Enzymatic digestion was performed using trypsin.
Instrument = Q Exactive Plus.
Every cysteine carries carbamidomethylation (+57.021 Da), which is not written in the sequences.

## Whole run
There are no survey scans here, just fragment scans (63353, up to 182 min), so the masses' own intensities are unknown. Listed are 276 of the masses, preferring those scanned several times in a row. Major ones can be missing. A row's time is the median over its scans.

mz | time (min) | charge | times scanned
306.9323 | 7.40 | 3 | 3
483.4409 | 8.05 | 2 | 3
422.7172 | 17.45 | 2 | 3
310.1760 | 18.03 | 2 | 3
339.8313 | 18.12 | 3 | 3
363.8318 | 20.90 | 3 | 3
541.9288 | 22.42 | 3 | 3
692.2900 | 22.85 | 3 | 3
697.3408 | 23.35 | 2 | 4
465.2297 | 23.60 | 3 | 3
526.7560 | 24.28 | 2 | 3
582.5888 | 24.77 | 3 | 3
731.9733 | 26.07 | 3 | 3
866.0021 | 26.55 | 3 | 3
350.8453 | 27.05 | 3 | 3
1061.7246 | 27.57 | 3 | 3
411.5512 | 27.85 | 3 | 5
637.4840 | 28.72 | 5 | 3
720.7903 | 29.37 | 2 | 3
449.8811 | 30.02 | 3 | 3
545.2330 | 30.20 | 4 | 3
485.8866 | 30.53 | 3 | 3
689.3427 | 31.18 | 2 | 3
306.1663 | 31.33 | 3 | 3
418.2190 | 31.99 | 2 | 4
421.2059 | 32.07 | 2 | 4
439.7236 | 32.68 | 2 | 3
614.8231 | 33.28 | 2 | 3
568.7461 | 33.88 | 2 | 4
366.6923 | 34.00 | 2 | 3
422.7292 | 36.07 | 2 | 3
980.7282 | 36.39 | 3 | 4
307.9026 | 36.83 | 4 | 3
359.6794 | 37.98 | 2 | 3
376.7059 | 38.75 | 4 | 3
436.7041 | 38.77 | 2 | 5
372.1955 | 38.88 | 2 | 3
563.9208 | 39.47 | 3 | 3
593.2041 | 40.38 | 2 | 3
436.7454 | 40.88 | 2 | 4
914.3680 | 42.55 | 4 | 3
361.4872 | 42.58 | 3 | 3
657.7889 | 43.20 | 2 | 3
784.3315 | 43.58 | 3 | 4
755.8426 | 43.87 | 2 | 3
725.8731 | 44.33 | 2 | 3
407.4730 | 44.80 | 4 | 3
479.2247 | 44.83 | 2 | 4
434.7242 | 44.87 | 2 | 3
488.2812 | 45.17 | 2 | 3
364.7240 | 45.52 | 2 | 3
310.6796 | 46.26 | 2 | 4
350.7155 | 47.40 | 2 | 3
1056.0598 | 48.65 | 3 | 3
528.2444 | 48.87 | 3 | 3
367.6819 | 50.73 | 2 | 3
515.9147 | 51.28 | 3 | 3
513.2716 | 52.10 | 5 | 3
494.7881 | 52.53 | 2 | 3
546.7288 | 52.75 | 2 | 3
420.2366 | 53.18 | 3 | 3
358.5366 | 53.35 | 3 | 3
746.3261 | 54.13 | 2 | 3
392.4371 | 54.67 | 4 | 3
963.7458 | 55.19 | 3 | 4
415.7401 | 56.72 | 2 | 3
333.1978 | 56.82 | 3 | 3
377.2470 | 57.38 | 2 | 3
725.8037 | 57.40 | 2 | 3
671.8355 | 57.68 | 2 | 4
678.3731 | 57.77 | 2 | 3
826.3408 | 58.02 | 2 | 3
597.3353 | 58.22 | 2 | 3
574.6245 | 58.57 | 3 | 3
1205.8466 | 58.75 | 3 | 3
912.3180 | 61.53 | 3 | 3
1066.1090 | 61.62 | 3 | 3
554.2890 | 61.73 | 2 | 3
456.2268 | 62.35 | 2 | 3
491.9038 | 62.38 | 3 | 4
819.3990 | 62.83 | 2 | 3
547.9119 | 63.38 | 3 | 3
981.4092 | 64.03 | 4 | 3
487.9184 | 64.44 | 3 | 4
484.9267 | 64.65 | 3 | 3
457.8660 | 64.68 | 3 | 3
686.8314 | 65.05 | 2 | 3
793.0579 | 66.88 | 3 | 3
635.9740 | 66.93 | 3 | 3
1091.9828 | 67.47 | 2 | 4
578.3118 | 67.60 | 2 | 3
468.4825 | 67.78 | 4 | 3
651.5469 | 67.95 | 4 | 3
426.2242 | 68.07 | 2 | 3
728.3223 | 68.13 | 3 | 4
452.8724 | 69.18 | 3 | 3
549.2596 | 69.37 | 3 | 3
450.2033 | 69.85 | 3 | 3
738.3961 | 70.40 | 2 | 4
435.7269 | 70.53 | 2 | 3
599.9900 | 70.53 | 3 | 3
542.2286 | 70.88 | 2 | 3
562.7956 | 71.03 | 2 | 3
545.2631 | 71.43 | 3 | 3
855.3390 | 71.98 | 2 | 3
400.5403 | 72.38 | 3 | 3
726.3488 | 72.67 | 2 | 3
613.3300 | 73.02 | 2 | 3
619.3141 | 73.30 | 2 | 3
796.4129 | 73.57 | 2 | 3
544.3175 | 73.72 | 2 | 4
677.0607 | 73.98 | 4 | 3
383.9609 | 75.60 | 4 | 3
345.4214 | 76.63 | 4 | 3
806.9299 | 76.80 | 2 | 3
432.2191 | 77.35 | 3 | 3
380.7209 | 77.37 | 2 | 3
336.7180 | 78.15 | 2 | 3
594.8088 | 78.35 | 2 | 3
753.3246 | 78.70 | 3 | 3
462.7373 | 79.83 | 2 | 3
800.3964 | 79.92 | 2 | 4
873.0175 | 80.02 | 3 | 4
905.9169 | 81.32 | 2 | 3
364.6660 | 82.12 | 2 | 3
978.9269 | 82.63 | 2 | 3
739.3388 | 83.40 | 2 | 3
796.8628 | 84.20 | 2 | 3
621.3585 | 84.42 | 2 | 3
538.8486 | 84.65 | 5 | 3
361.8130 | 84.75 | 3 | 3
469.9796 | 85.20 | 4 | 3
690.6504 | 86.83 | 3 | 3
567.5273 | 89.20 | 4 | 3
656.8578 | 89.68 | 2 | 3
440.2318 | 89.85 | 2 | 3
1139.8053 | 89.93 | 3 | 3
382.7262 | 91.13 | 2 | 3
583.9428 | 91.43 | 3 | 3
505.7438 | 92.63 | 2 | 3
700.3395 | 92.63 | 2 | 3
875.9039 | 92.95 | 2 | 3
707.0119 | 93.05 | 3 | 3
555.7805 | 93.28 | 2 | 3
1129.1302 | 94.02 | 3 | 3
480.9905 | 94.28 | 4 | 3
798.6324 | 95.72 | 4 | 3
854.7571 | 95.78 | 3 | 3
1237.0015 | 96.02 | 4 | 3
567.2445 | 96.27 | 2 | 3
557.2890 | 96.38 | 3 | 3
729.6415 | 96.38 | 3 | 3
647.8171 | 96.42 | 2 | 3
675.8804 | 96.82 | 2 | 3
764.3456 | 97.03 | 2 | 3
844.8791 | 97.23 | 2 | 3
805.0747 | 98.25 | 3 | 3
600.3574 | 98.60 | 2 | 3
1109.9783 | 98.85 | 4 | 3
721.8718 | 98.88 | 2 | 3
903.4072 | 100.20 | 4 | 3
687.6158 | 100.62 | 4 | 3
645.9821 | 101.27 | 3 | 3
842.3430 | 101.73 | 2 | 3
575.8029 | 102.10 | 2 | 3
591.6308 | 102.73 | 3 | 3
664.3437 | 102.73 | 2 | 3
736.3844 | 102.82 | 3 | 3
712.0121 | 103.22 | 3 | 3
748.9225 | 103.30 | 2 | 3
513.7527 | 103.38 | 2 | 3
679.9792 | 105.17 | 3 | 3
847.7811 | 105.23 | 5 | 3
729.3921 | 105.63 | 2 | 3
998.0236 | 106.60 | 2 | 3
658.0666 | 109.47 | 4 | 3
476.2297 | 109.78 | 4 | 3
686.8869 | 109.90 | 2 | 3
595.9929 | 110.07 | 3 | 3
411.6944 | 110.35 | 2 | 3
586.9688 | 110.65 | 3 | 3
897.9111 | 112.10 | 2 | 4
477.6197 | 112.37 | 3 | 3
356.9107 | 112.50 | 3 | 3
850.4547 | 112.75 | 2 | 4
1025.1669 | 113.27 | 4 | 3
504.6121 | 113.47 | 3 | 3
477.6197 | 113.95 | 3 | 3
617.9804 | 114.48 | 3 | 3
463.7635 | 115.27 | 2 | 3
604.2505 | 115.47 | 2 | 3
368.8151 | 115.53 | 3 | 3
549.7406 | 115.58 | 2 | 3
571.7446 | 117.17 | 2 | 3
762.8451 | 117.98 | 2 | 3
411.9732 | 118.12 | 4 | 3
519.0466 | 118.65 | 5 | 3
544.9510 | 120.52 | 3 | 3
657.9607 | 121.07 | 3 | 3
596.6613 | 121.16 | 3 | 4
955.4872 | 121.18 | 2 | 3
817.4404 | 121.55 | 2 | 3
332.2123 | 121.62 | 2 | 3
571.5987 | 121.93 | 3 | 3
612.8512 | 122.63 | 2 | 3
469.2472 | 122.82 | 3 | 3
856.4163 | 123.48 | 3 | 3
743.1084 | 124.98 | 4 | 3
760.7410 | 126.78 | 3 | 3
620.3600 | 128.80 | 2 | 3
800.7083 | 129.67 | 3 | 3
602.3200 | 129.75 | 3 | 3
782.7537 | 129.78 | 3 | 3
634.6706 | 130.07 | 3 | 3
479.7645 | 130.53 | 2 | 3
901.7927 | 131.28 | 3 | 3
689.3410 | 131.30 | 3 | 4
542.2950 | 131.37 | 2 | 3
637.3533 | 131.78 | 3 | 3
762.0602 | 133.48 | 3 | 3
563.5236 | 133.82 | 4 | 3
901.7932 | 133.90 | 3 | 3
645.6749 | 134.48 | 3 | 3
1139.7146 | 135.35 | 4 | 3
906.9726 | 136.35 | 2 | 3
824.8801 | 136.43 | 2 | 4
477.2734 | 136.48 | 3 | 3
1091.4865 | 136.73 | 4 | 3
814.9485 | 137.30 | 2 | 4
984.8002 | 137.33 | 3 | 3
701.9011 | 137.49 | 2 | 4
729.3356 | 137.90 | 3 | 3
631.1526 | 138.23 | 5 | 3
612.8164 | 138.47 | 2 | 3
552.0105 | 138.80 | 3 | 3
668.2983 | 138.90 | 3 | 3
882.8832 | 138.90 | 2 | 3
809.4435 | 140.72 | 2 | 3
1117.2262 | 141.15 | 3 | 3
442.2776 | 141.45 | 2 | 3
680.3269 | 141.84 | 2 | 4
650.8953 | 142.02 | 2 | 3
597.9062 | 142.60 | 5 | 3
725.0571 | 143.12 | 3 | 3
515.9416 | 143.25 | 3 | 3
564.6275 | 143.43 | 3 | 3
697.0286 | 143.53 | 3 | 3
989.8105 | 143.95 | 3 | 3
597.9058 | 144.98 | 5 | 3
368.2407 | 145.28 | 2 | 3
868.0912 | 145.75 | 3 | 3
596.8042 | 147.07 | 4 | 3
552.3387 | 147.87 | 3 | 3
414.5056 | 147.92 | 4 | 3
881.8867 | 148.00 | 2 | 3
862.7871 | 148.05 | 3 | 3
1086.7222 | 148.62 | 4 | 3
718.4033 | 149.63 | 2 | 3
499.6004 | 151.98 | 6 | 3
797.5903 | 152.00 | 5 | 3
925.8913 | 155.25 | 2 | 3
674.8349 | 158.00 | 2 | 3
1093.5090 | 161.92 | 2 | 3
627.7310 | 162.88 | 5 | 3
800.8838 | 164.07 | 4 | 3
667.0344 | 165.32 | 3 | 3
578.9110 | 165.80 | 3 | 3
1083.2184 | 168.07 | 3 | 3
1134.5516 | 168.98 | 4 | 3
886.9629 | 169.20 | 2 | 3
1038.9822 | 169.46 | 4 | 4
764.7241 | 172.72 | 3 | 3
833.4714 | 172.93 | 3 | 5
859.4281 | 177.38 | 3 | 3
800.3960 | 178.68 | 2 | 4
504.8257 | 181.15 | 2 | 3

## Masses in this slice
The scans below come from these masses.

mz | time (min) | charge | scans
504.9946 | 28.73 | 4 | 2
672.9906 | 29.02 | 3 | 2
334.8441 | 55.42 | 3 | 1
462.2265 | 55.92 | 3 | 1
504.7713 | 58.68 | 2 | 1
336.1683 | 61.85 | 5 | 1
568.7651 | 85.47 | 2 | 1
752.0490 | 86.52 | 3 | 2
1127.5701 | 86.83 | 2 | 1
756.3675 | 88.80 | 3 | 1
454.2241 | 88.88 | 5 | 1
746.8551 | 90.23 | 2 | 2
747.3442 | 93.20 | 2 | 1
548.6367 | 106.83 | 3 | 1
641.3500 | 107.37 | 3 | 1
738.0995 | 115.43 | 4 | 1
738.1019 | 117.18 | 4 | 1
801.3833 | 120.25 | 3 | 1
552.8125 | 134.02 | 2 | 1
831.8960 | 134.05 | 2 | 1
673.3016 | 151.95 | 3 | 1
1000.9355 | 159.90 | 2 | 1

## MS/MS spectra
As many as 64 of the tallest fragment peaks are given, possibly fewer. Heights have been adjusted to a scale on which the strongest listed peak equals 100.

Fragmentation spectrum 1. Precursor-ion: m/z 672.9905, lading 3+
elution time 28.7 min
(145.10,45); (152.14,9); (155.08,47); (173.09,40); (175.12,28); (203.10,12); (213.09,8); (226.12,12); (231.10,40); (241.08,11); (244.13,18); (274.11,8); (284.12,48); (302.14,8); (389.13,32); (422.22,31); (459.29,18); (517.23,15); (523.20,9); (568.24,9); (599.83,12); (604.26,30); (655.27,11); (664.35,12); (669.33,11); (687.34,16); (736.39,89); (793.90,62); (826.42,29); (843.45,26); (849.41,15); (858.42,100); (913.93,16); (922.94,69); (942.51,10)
First choice: ATEEDGSEQKVPEATNRR 99%
Fragment assignments: y15 2+ = 858.42, y13 2+ = 736.39, y16 2+ = 922.94, y14 2+ = 793.90, b3-H2O = 284.12, b2-H2O = 155.08, a2 = 145.10, int TE = 231.10, b2 = 173.09, int EDGS = 389.13, y7 2+ = 422.22, y7-NH3 = 826.42, y1 = 175.12, y7 = 843.45, y16-H2O 2+ = 913.93, y15-H2O 2+ = 849.41, int TE-CO = 203.10, y11 2+ = 664.35, y10 2+ = 599.83, y8 = 942.51, b3 = 302.14, int TE-H2O = 213.09, int GSE = 274.11

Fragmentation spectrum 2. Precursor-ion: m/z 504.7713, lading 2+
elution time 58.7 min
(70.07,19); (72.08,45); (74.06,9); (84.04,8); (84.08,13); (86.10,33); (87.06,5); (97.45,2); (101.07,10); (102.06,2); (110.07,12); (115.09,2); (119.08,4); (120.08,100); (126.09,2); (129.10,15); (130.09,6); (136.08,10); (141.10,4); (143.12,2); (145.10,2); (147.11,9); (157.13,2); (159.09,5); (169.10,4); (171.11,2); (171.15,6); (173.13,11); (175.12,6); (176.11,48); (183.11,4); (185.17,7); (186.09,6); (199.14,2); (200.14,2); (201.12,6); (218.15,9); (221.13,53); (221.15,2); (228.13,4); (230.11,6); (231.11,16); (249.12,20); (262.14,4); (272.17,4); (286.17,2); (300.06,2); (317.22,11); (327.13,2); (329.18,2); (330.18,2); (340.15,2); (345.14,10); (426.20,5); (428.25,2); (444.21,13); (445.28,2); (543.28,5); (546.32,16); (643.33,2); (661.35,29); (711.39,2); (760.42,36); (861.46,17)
First choice: FTVDTQVAK 99%
Fragment assignments: imm F = 120.08, a2 = 221.13, imm V = 72.08, y7 = 760.42, y6 = 661.35, b2 = 249.12, y8 = 861.46, b2-H2O = 231.11, y5 = 546.32, y1-H2O = 129.10, imm K-NH3 = 84.08, int VDTQ = 444.21, y3 = 317.22, imm Q = 101.07, int DTQ = 345.14, y1 = 147.11, imm T = 74.06, y2 = 218.15, imm Q-NH3 = 84.04, int TQ = 230.11, y2-NH3 = 201.12, y1-NH3 = 130.09, int QV = 228.13, int VA = 171.11, y2-H2O = 200.14, int DTQ-H2O = 327.13, y4 = 445.28, int VA-CO = 143.12, b3-H2O = 330.18, int TQV = 329.18, y6-H2O = 643.33, y4-NH3 = 428.25

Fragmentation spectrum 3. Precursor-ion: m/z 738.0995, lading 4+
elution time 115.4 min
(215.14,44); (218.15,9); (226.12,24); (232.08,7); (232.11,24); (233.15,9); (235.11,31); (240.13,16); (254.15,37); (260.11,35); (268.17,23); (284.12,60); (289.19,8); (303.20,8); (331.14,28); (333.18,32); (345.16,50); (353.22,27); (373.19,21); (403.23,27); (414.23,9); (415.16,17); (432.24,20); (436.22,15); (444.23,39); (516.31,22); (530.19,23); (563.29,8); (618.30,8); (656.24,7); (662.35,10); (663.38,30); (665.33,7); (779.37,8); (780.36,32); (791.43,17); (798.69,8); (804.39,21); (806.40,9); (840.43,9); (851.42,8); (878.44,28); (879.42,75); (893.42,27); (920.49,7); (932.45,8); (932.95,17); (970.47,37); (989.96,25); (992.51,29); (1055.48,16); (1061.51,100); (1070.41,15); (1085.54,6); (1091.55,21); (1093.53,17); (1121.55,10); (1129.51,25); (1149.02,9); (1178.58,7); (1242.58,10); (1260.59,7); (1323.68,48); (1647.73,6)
First choice: LACVLPGEMN[Deamidated]GMQSHPQKPFYMVGEK 85%
Fragment assignments: int PGE = 284.12, b3 = 345.16, y11 = 1323.68, b4 = 444.23, y8 = 970.47, y3 = 333.18, int ACV = 331.14, y17 2+ = 989.96, int PGEMN[Deamidated] = 530.19, int LPG = 268.17, int CVL = 373.19, y4 = 432.24, y16 2+ 13C = 932.95, int PGEM = 415.16, y18 2+ = 1055.48, y11 2+ = 662.35, b8 = 840.43, y4-H2O = 414.23, y5 = 563.29, y16 2+ = 932.45

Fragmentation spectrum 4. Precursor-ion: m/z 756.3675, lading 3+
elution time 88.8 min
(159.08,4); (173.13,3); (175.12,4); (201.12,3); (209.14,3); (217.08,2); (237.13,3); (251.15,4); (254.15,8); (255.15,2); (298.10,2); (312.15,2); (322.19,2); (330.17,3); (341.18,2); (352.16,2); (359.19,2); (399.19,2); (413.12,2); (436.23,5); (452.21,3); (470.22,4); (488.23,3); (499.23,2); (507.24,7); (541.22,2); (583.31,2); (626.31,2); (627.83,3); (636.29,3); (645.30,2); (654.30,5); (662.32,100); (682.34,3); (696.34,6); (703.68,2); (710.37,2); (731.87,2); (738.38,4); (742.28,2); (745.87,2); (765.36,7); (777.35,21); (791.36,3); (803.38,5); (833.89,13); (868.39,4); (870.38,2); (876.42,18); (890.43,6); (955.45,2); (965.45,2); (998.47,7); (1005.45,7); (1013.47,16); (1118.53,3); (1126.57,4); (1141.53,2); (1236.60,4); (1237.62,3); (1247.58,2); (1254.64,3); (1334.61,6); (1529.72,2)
First choice: ASLSELHCDKLHVDPENFR 99%
Fragment assignments: y5 = 662.32, y6 = 777.35, y7 = 876.42, y8 = 1013.47, y13 2+ = 833.89, b3-H2O = 254.15, y8 2+ = 507.24, y16 2+ = 998.47, y12 2+ = 765.36, y14 2+ = 890.43, b12 2+ = 696.34, b14 2+ = 803.38, y3 = 436.23, b5-H2O = 470.22, y9 = 1126.57, int LH = 251.15, y1 = 175.12, b2 = 159.08, b7 = 738.38, b11-H2O = 1236.60, int HV = 237.13, int SL = 201.12, b5 = 488.23, int SL-CO = 173.13, int LSE = 330.17, y10 2+ = 627.83, int HV-CO = 209.14, b10 = 1141.53, int HCDK = 541.22, int HC = 298.10, y5-NH3 = 645.30, int VDP = 312.15, int SE = 217.08, int HVD = 352.16, y2 = 322.19, b4-H2O = 341.18, b4 = 359.19, y17 3+ = 703.68, b13 2+ = 745.87, int HCD = 413.12, y12 = 1529.72, b6-H2O = 583.31

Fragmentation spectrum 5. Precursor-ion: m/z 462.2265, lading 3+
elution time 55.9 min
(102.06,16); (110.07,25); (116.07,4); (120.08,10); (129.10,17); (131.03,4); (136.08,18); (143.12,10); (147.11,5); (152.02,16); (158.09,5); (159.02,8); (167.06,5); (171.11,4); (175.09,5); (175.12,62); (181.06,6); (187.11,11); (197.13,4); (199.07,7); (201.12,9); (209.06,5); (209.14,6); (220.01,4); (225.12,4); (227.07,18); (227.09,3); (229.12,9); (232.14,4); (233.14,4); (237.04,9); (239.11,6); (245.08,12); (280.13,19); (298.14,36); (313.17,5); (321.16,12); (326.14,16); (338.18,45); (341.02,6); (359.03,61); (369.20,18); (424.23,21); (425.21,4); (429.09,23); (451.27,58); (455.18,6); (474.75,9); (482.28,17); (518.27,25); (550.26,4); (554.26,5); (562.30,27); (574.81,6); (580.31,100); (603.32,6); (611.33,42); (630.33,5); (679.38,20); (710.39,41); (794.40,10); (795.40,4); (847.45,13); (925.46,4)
First choice: not identified

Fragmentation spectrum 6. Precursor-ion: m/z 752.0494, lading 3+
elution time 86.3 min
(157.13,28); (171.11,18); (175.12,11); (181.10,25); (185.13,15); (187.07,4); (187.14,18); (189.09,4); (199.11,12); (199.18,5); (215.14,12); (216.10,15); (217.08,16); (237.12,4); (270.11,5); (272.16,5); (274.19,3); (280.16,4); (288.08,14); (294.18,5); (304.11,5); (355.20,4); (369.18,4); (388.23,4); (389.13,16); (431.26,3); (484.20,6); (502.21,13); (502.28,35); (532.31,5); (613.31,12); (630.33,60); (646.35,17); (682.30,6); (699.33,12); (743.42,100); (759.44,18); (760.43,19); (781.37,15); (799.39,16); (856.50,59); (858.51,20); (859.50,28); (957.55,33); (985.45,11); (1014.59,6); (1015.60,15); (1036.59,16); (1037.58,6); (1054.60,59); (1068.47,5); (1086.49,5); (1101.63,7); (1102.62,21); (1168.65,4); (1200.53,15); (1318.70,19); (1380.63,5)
First choice: LTDGDPTVGETNPTIIQNNVR 99%
Fragment assignments: y6 = 743.42, y5 = 630.33, y7 = 856.50, y9 = 1054.60, y4 = 502.28, y8 = 957.55, int PT-H2O = 181.10, int PT-CO = 171.11, a2 = 187.14, y9-H2O = 1036.59, b8 = 799.39, int TDGD = 389.13, int TD = 217.08, b12 = 1200.53, b8-H2O = 781.37, int TN = 216.10, int DGD = 288.08, b5 = 502.21, b2 = 215.14, int PT = 199.11, y5-NH3 = 613.31, y1 = 175.12, b10 = 985.45, b7-H2O = 682.30, b5-H2O = 484.20, y9-NH3 = 1037.58, b14-H2O = 1380.63, b11-H2O = 1068.47, b11 = 1086.49, int TD-CO = 189.09, int GE = 187.07, y10 = 1168.65, b4-H2O = 369.18, int PTVG = 355.20, y3 = 388.23, y2 = 274.19

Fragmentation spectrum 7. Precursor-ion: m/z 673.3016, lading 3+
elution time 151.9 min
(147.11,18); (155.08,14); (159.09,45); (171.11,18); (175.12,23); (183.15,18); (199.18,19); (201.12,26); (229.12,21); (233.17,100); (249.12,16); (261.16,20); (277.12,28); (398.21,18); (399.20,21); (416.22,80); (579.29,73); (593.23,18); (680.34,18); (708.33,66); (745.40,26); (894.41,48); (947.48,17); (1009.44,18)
First choice: QYGFDGLDLDWEYPGSR 90%
Fragment assignments: y4 = 416.22, y5 = 579.29, y6 = 708.33, y7 = 894.41, imm W = 159.09, int LD-CO = 201.12, y1 = 175.12, int LD = 229.12, y4-NH3 = 399.20, int GL = 171.11, y8 = 1009.44, b5-H2O = 593.23, int PG = 155.08

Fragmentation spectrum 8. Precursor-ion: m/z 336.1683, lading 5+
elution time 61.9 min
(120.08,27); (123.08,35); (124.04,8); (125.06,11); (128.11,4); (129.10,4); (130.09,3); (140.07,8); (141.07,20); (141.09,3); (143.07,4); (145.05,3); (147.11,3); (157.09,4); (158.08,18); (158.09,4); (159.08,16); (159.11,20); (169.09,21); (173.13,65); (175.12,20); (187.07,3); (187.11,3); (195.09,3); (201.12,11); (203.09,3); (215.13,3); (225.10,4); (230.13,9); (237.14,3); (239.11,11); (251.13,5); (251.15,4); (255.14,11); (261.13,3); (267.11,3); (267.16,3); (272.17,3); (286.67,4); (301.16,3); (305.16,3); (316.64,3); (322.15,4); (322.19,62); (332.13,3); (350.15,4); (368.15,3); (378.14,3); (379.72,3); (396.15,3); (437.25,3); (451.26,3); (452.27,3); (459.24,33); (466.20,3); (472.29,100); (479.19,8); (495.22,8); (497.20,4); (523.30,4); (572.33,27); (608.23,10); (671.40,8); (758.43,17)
First choice: GETHEEVHSVLHFR 99%
Fragment assignments: y2 = 322.19, y3 = 459.24, imm F = 120.08, y4 = 572.33, y1 = 175.12, y6 = 758.43, a2 = 159.08, y3 2+ = 230.13, int HEEV = 495.22, y5 = 671.40, int ETH-H2O = 350.15, int ETHE = 497.20, y1-NH3 = 158.09, y4 2+ = 286.67, y6 2+ = 379.72, int HSVL = 437.25, int HEE = 396.15, b2 = 187.07, y2-NH3 = 305.16, int HEE-H2O = 378.14, int ETH = 368.15

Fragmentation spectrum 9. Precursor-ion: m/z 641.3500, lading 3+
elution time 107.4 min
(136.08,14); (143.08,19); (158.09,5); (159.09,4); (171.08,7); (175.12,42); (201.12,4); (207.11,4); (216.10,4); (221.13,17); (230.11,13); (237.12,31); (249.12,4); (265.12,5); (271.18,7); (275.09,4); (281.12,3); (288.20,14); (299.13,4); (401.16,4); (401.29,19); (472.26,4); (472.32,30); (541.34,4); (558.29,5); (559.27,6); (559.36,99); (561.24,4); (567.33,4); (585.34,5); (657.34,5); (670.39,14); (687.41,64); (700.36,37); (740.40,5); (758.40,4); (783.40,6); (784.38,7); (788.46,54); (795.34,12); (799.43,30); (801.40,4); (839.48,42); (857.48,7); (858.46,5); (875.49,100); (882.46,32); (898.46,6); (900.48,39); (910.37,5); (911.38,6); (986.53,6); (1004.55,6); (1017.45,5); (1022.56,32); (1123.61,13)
First choice: AASNKLDVTFSTQSALLR 99%
Fragment assignments: y8 = 875.49, y5 = 559.36, y6 = 687.41, y7 = 788.46, y1 = 175.12, b9 = 900.48, b7 = 700.36, y9 = 1022.56, b9-H2O = 882.46, b8 = 799.43, y4 = 472.32, y3 = 401.29, b2 = 143.08, int TF-CO = 221.13, y2 = 288.20, y6-NH3 = 670.39, b3 = 230.11, y10 = 1123.61, y8-H2O = 857.48, y2-NH3 = 271.18, y9-H2O = 1004.55, b11-NH3 2+ = 559.27, y1-NH3 = 158.09, y8-NH3 = 858.46, b6 = 585.34, y5-H2O = 541.34, b6-H2O = 567.33, int TF = 249.12, int QS = 216.10, int VT = 201.12

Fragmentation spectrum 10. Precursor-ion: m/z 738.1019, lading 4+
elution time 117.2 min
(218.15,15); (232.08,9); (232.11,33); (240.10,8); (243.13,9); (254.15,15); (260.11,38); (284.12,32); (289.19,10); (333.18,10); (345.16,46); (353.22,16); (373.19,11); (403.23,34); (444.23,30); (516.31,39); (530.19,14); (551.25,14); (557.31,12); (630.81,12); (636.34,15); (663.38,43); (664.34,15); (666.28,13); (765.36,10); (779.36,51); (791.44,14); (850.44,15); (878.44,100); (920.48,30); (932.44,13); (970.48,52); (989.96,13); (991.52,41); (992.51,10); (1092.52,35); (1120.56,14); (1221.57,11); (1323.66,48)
Same precursor as scan 3, but 2 min later. Shared peaks include that scan's b3, b4, y3, y8, y11, y16 2+ and y17 2+.
First choice: LACVLPGEMN[Deamidated]GMQSHPQKPFYMVGEK 80% / LACVLPGEMNGMQSHPQKPFYMVGEK picked at isotope +1 10%
Fragment assignments, taking the likeliest candidate: y8 = 970.48, y11 = 1323.66, b3 = 345.16, int PGE = 284.12, b4 = 444.23, int PGEMN[Deamidated] = 530.19, y17 2+ = 989.96, y16 2+ = 932.44, b5 = 557.31, int CVL = 373.19, y3 = 333.18

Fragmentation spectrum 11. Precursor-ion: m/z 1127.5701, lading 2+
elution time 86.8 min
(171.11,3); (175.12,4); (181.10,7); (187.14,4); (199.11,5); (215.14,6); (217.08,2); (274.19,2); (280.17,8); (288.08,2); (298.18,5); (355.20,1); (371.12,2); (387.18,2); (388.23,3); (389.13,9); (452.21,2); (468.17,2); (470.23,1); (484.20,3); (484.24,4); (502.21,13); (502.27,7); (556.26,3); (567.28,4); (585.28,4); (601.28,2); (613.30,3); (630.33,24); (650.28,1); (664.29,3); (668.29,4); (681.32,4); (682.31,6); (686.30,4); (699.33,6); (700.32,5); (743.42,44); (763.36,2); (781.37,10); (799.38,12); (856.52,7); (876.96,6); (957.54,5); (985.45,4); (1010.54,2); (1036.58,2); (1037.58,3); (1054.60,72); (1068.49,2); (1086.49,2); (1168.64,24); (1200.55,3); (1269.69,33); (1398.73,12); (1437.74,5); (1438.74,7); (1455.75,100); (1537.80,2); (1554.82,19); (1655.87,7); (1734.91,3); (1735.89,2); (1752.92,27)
Same neutral mass as scan 6, at another charge. The peaks in common include that scan's y2, y3, y4, y5, y6, y8, y9 and y10.
First choice: LTDGDPTVGETNPTIIQNNVR 99%
Fragment assignments: y13 = 1455.75, y9 = 1054.60, y6 = 743.42, y11 = 1269.69, y16 = 1752.92, y5 = 630.33, y10 = 1168.64, y14 = 1554.82, b5 = 502.21, y12 = 1398.73, b8 = 799.38, b8-H2O = 781.37, int TDGD = 389.13, int PTV-H2O = 280.17, int PT-H2O = 181.10, y13-NH3 = 1438.74, y4 = 502.27, y15 = 1655.87, b7-H2O = 682.31, y16 2+ = 876.96, b2 = 215.14, b7 = 700.32, y13-H2O = 1437.74, int PTV = 298.18, int PT = 199.11, y8 = 957.54, a2 = 187.14, y1 = 175.12, int PTVGE = 484.24, b10 = 985.45, y3 = 388.23, y9-NH3 = 1037.58, y16-H2O = 1734.91, y5-NH3 = 613.30, int PT-CO = 171.11, b12 = 1200.55, int DGD = 288.08, y9-H2O = 1036.58, y16-NH3 = 1735.89, b4 = 387.18, int TD = 217.08, y2 = 274.19, b11-H2O = 1068.49, y14-NH3 = 1537.80, b11 = 1086.49, int PTVG = 355.20

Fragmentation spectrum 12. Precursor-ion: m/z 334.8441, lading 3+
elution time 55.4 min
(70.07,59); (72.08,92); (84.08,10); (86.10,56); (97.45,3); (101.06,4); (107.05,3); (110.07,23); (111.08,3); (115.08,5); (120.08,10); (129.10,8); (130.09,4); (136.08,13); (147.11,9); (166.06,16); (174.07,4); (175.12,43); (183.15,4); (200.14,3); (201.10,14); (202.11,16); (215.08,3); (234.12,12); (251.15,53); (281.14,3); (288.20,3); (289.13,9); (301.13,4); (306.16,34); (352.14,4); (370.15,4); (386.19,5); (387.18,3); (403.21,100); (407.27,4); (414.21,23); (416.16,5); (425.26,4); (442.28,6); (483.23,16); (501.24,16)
First choice: IHYSVPMR 99%
Fragment assignments: y3 = 403.21, imm V = 72.08, imm P = 70.07, imm L/I = 86.10, b2 = 251.15, y1 = 175.12, y2 = 306.16, imm H = 110.07, b3 = 414.21, b4-H2O = 483.23, y3 2+ = 202.11, b4 = 501.24, imm Y = 136.08, y2-NH3 = 289.13, y3-NH3 = 386.19, int HY = 301.13

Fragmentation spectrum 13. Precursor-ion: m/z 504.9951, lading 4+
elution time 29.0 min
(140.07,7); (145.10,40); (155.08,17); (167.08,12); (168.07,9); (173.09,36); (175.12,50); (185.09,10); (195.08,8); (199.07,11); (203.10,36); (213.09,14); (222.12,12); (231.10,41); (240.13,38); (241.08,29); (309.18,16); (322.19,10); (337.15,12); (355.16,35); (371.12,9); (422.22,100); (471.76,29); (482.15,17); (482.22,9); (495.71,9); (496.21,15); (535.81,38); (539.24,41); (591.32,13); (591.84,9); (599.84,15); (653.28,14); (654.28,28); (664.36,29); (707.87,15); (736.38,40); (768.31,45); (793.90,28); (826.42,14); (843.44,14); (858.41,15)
Same neutral mass as scan 1, in a different charge state and at about the same time. Recurring here: that scan's y1, y7, y7 2+, y10 2+, y11 2+, y13 2+, y14 2+ and y15 2+.
First choice: ATEEDGSEQKVPEATNRR 99%
Fragment assignments: y7 2+ = 422.22, y1 = 175.12, int TE = 231.10, y13 2+ = 736.38, a2 = 145.10, y9 2+ = 535.81, b2 = 173.09, int TE-CO = 203.10, y8 2+ = 471.76, y11 2+ = 664.36, y14 2+ = 793.90, b2-H2O = 155.08, y5 2+ = 309.18, y12 2+ = 707.87, y10 2+ = 599.84, y15 2+ = 858.41, int TE-H2O = 213.09, y7-NH3 = 826.42, y7 = 843.44, y10-NH3 2+ = 591.32

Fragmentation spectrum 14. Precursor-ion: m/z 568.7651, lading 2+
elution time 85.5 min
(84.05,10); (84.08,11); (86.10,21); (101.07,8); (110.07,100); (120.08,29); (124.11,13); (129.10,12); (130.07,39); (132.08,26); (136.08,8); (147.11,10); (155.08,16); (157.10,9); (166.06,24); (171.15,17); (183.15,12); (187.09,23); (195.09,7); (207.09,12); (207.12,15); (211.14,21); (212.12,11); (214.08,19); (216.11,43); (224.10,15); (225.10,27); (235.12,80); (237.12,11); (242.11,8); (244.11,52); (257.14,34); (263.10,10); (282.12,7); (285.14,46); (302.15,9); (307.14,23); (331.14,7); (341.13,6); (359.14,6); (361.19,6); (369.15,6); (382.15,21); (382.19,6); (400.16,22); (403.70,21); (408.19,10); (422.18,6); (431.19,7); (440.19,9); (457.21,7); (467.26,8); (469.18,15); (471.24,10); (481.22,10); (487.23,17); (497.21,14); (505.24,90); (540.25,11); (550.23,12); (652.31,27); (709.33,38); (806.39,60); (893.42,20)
First choice: GWSPGFPTCK 99%
Fragment assignments: y4 = 505.24, y7 = 806.39, b2 = 244.11, a2 = 216.11, y6 = 709.33, imm F = 120.08, y5 = 652.31, y2 = 307.14, y7 2+ = 403.70, y8 = 893.42, y4-H2O = 487.23, int SPG-H2O = 224.10, y1-H2O = 129.10, y9 2+ = 540.25, imm K-NH3 = 84.08, y3 = 408.19, y1 = 147.11, int PGF = 302.15, int SPG = 242.11, b3 = 331.14, int PTC-H2O = 341.13, int PTC = 359.14

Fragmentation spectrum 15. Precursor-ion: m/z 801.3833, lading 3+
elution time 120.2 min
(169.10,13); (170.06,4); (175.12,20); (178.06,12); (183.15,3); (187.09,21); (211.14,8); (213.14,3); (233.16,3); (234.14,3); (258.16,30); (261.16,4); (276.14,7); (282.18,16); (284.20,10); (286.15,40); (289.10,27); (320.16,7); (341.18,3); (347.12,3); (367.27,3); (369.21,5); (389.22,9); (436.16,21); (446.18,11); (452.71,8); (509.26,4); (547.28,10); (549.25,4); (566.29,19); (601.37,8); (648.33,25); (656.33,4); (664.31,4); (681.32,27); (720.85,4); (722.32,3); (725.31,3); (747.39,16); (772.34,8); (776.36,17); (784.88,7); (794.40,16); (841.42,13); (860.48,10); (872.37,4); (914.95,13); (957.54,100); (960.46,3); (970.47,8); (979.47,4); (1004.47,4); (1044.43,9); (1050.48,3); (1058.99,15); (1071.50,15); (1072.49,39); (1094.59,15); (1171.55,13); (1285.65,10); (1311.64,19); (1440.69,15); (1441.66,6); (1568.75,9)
First choice: VWCQFLQEGCHPLVTSAVDR 99%
Fragment assignments: y9 = 957.54, b2 = 286.15, a2 = 258.16, int CQ = 289.10, y6 = 648.33, int CQF = 436.16, y1 = 175.12, y12 = 1311.64, y14-NH3 2+ = 776.36, y7 = 747.39, y10 = 1094.59, y13 = 1440.69, y18 2+ = 1058.99, y16 2+ = 914.95, y15 2+ = 841.42, b3 = 446.18, y5 = 547.28, y8 = 860.48, y3 = 389.22, y14 = 1568.75, y17-NH3 2+ = 970.47, int PL = 211.14, int QF = 276.14, y14 2+ = 784.88, y13 2+ = 720.85, int FL = 261.16, y12 2+ = 656.33, int CQFL = 549.25, y18-NH3 2+ = 1050.48, int WC = 347.12, int PL-CO = 183.15, int FL-CO = 233.16

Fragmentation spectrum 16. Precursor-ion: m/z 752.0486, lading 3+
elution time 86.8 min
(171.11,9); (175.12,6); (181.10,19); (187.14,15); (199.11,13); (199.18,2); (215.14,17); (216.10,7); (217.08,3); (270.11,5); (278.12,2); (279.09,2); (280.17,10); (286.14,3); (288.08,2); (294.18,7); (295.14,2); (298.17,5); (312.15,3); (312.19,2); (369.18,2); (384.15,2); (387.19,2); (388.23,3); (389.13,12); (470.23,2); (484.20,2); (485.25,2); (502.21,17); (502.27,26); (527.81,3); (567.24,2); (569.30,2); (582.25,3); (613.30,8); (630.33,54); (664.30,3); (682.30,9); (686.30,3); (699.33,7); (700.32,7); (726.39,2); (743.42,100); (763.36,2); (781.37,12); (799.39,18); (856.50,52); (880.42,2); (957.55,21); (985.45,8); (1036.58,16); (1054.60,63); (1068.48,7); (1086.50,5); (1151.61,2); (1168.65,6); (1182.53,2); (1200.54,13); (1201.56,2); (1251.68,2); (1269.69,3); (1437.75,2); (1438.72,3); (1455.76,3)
The same neutral mass as scan 11, in a different charge state and at about the same time. Shared peaks include that scan's y4, y5, y6, y8, y9, y10, y11 and y13.
First choice: LTDGDPTVGETNPTIIQNNVR 99%
Fragment assignments: y6 = 743.42, y9 = 1054.60, y5 = 630.33, y7 = 856.50, y4 = 502.27, y8 = 957.55, int PT-H2O = 181.10, b8 = 799.39, b5 = 502.21, b2 = 215.14, y9-H2O = 1036.58, a2 = 187.14, int PT = 199.11, b12 = 1200.54, int TDGD = 389.13, b8-H2O = 781.37, int PTV-H2O = 280.17, b7-H2O = 682.30, int PT-CO = 171.11, y5-NH3 = 613.30, b10 = 985.45, b7 = 700.32, int TN = 216.10, b11-H2O = 1068.48, y1 = 175.12, y10 = 1168.65, b11 = 1086.50, int GDP = 270.11, int PTV = 298.17, b3-H2O = 312.15, y3 = 388.23, int VGE = 286.14, y11 = 1269.69, int TD = 217.08, y13-NH3 = 1438.72, y9 2+ = 527.81, y13 = 1455.76, y6-NH3 = 726.39, b12-H2O = 1182.53, y11-H2O = 1251.68, y13-H2O = 1437.75, int DGD = 288.08, y10-NH3 = 1151.61, b4-H2O = 369.18, b5-H2O = 484.20, y4-NH3 = 485.25, b4 = 387.19

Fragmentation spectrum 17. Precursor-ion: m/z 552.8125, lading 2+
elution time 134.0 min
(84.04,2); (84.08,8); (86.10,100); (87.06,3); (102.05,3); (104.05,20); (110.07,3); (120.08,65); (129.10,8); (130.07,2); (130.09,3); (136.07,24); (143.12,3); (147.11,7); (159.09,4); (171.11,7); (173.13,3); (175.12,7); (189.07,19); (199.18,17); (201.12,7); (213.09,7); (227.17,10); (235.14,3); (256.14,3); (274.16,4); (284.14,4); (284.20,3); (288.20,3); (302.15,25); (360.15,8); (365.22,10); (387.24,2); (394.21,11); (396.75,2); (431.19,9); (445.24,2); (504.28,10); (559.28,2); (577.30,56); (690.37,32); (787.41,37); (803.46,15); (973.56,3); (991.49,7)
First choice: MGIIIPDFAK 90%
Fragment assignments: imm L/I = 86.10, imm F = 120.08, y5 = 577.30, b3 = 302.15, imm M = 104.05, b2 = 189.07, int II-CO = 199.18, y7 = 803.46, y3 = 365.22, int II = 227.17, int PDFA = 431.19, int PDF = 360.15, y1-H2O = 129.10, imm K-NH3 = 84.08, int GI = 171.11, y2-NH3 = 201.12, y1 = 147.11, int PD = 213.09, b3-H2O = 284.14, a3 = 274.16, y9 = 973.56, y1-NH3 = 130.09, int GI-CO = 143.12, int GII = 284.20, y5-H2O = 559.28

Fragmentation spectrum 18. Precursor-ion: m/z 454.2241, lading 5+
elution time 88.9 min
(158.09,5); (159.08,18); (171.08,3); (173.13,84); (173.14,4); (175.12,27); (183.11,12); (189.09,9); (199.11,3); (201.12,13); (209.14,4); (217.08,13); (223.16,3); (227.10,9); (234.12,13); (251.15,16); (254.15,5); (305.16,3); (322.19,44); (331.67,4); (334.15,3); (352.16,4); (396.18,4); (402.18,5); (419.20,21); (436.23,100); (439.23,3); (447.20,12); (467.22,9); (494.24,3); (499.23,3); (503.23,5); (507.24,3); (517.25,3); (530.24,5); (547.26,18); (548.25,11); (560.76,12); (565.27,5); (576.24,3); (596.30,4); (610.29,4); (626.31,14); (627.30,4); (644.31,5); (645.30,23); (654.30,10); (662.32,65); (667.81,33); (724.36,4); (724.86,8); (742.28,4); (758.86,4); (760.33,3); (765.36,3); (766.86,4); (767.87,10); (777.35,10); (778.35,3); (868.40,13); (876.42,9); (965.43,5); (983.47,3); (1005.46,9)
Same neutral mass as scan 4, at another charge and at about the same time. The peaks in common include that scan's y1, y2, y3, y5, y6, y7, y8 2+ and y12 2+.
First choice: ASLSELHCDKLHVDPENFR 99%
Fragment assignments: y3 = 436.23, int SL-CO = 173.13, y5 = 662.32, y2 = 322.19, y1 = 175.12, y5-NH3 = 645.30, y3-NH3 = 419.20, b2 = 159.08, y4-H2O = 547.26, int LH = 251.15, int SE = 217.08, int SL = 201.12, int SL-H2O = 183.11, y6 = 777.35, int SE-CO = 189.09, int SELH = 467.22, int PE = 227.10, y7 = 876.42, y4 = 565.27, b3-H2O = 254.15, y5-H2O = 644.31, y1-NH3 = 158.09, y5 2+ = 331.67, int HVD = 352.16, y6-NH3 = 760.33, int PE-CO = 199.11, int LH-CO = 223.16, y2-NH3 = 305.16, y12 2+ = 765.36, int CDKL = 517.25, y8 2+ = 507.24

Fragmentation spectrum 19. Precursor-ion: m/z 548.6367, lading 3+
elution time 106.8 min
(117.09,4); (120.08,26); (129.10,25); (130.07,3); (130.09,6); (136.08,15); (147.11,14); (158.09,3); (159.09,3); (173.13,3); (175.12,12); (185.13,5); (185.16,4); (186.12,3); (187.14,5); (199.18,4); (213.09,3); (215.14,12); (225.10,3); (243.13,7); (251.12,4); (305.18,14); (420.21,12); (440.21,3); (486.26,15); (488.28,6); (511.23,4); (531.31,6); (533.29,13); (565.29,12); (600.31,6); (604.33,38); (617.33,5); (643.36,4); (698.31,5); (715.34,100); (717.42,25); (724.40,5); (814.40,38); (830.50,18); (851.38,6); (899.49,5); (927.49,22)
First choice: RITDNDVLIAIDSAK 99%
Fragment assignments: b6 = 715.34, b7 = 814.40, y6 = 604.33, y7 = 717.42, y1-H2O = 129.10, b8 = 927.49, y8 = 830.50, b4 = 486.26, y1 = 147.11, y3 = 305.18, y5 = 533.29, y4 = 420.21, int IT = 215.14, b5 = 600.31, y1-NH3 = 130.09, int IA = 185.13, b6-NH3 = 698.31, int IT-CO = 187.14, a8 = 899.49, b3 2+ = 186.12

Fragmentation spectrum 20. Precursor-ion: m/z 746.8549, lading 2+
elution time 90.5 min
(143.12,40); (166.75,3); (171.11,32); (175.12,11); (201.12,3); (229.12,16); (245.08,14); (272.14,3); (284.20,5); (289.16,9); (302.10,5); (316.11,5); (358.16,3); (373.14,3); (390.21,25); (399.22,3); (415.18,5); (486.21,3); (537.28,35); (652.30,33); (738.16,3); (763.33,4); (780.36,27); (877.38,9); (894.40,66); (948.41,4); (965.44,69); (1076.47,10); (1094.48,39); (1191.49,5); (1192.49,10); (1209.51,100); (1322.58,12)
First choice: GLIDEANQDFTNR 99%
Fragment assignments: y10 = 1209.51, y8 = 965.44, y7 = 894.40, a2 = 143.12, y9 = 1094.48, y4 = 537.28, y5 = 652.30, b2 = 171.11, y6 = 780.36, y3 = 390.21, int ID = 229.12, int DE = 245.08, y11 = 1322.58, y1 = 175.12, y9-H2O = 1076.47, y10-NH3 = 1192.49, y7-NH3 = 877.38, y2 = 289.16, b3 = 284.20, int DEA = 316.11, y10-H2O = 1191.49, y8-NH3 = 948.41, y6-NH3 = 763.33, y2-NH3 = 272.14, int ID-CO = 201.12, b4 = 399.22

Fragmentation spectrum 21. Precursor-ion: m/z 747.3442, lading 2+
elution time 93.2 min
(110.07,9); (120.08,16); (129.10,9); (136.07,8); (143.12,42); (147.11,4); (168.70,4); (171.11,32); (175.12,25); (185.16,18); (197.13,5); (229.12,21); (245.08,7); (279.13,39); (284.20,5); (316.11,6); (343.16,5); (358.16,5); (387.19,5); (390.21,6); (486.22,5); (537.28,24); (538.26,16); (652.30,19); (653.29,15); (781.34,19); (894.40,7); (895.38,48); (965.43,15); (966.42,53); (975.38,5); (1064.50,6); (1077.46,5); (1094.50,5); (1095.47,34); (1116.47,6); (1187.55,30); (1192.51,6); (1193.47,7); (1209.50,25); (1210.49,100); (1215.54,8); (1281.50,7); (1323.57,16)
Against scan 20, this peptide measures about 0.98 Da heavier. The peaks in common include scan 20's b2, b3, y1, y3, y4 and y5. Shifted by that mass: scan 20's y6 to 781.34, y7 to 895.38, y8 to 966.42, y9 to 1095.47, y10 to 1210.49.
First choice: GLIDEANQ[Deamidated]DFTNR 80% / GLIDEANQDFTN[Deamidated]R 15%
Fragment assignments, taking the likeliest candidate: y10 = 1210.49, y8 = 966.42, y7 = 895.38, a2 = 143.12, y9 = 1095.47, b2 = 171.11, y1 = 175.12, y4 = 537.28, int ID = 229.12, y6 = 781.34, y5 = 652.30, y11 = 1323.57, imm F = 120.08, y11-H2O 2+ = 653.29, y10-NH3 = 1193.47, int DE = 245.08, int DEA = 316.11, y3 = 390.21, y9-H2O = 1077.46, int IDE = 358.16, b3 = 284.20

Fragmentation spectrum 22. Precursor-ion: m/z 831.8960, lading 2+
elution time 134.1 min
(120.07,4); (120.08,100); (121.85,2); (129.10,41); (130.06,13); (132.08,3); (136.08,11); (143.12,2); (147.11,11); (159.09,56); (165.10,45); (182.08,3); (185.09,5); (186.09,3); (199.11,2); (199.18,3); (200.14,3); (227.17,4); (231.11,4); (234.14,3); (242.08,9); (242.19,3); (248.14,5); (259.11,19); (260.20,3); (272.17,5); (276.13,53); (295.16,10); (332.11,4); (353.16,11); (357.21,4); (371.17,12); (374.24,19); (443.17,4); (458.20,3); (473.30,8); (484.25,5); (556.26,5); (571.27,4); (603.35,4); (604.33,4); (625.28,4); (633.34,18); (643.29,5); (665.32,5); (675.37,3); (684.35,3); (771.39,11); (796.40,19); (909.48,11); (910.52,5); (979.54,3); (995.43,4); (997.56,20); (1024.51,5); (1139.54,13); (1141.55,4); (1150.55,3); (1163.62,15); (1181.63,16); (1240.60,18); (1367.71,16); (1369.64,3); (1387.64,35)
First choice: FQFTDDLYCVNLK 99%
Fragment assignments: imm F = 120.08, b2 = 276.13, y1-H2O = 129.10, y11 = 1387.64, y6 = 796.40, b2-NH3 = 259.11, y3 = 374.24, y5 = 633.34, y10 = 1240.60, y9 = 1139.54, y1 = 147.11, imm Y = 136.08, y7 = 909.48, y4 = 473.30, a2 = 248.14, y8 = 1024.51, int TDD = 332.11, y3-NH3 = 357.21, y2-H2O = 242.19, y11-H2O = 1369.64, y2 = 260.20

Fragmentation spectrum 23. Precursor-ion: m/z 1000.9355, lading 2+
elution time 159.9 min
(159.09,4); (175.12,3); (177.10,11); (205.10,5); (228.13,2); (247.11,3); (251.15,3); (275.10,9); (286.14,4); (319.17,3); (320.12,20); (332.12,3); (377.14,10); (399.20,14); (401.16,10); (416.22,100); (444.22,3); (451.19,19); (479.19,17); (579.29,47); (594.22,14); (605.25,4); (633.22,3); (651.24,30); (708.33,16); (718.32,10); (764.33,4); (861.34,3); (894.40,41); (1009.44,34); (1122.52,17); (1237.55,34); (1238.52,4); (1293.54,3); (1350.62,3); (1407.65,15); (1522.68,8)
Relative to scan 7, the neutral mass is about 17.03 Da lighter. Shared peaks include scan 7's y1, y4, y5, y6, y7 and y8.
First choice: [Gln->pyro-Glu]-QYGFDGLDLDWEYPGSR 99%
Fragment assignments: y4 = 416.22, y5 = 579.29, y7 = 894.40, y10 = 1237.55, y8 = 1009.44, b6 = 651.24, int GFD = 320.12, a4 = 451.19, b4 = 479.19, y9 = 1122.52, y6 = 708.33, y12 = 1407.65, y4-NH3 = 399.20, b5 = 594.22, int GF-CO = 177.10, int DGLD = 401.16, int GFDG = 377.14, b2 = 275.10, y13 = 1522.68, int GF = 205.10, imm W = 159.09, int DGL = 286.14, b7 = 764.33, y3 = 319.17, b3 = 332.12, y1 = 175.12, b11 = 1293.54, y11 = 1350.62, b6-H2O = 633.22, b8-H2O = 861.34, a2 = 247.11

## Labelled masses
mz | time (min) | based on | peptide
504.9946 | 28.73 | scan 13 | ATEEDGSEQKVPEATNRR
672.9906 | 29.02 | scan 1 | ATEEDGSEQKVPEATNRR
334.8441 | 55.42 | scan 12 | IHYSVPMR
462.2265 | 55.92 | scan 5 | unknown
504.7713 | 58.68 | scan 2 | FTVDTQVAK
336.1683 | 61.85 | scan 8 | GETHEEVHSVLHFR
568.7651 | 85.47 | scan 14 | GWSPGFPTCK
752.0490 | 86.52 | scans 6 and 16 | LTDGDPTVGETNPTIIQNNVR
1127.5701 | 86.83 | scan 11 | LTDGDPTVGETNPTIIQNNVR
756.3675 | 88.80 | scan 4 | ASLSELHCDKLHVDPENFR
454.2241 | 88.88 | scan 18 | ASLSELHCDKLHVDPENFR
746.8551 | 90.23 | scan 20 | GLIDEANQDFTNR
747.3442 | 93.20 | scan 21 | GLIDEANQ[Deamidated]DFTNR (site uncertain)
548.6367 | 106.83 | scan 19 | RITDNDVLIAIDSAK
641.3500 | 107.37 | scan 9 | AASNKLDVTFSTQSALLR
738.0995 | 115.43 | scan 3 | LACVLPGEMN[Deamidated]GMQSHPQKPFYMVGEK
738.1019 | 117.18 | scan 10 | LACVLPGEMN[Deamidated]GMQSHPQKPFYMVGEK (uncertain)
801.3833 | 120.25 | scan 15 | VWCQFLQEGCHPLVTSAVDR
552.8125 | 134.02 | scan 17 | MGIIIPDFAK
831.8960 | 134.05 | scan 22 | FQFTDDLYCVNLK
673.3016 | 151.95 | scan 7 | QYGFDGLDLDWEYPGSR
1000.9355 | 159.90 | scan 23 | [Gln->pyro-Glu]-QYGFDGLDLDWEYPGSR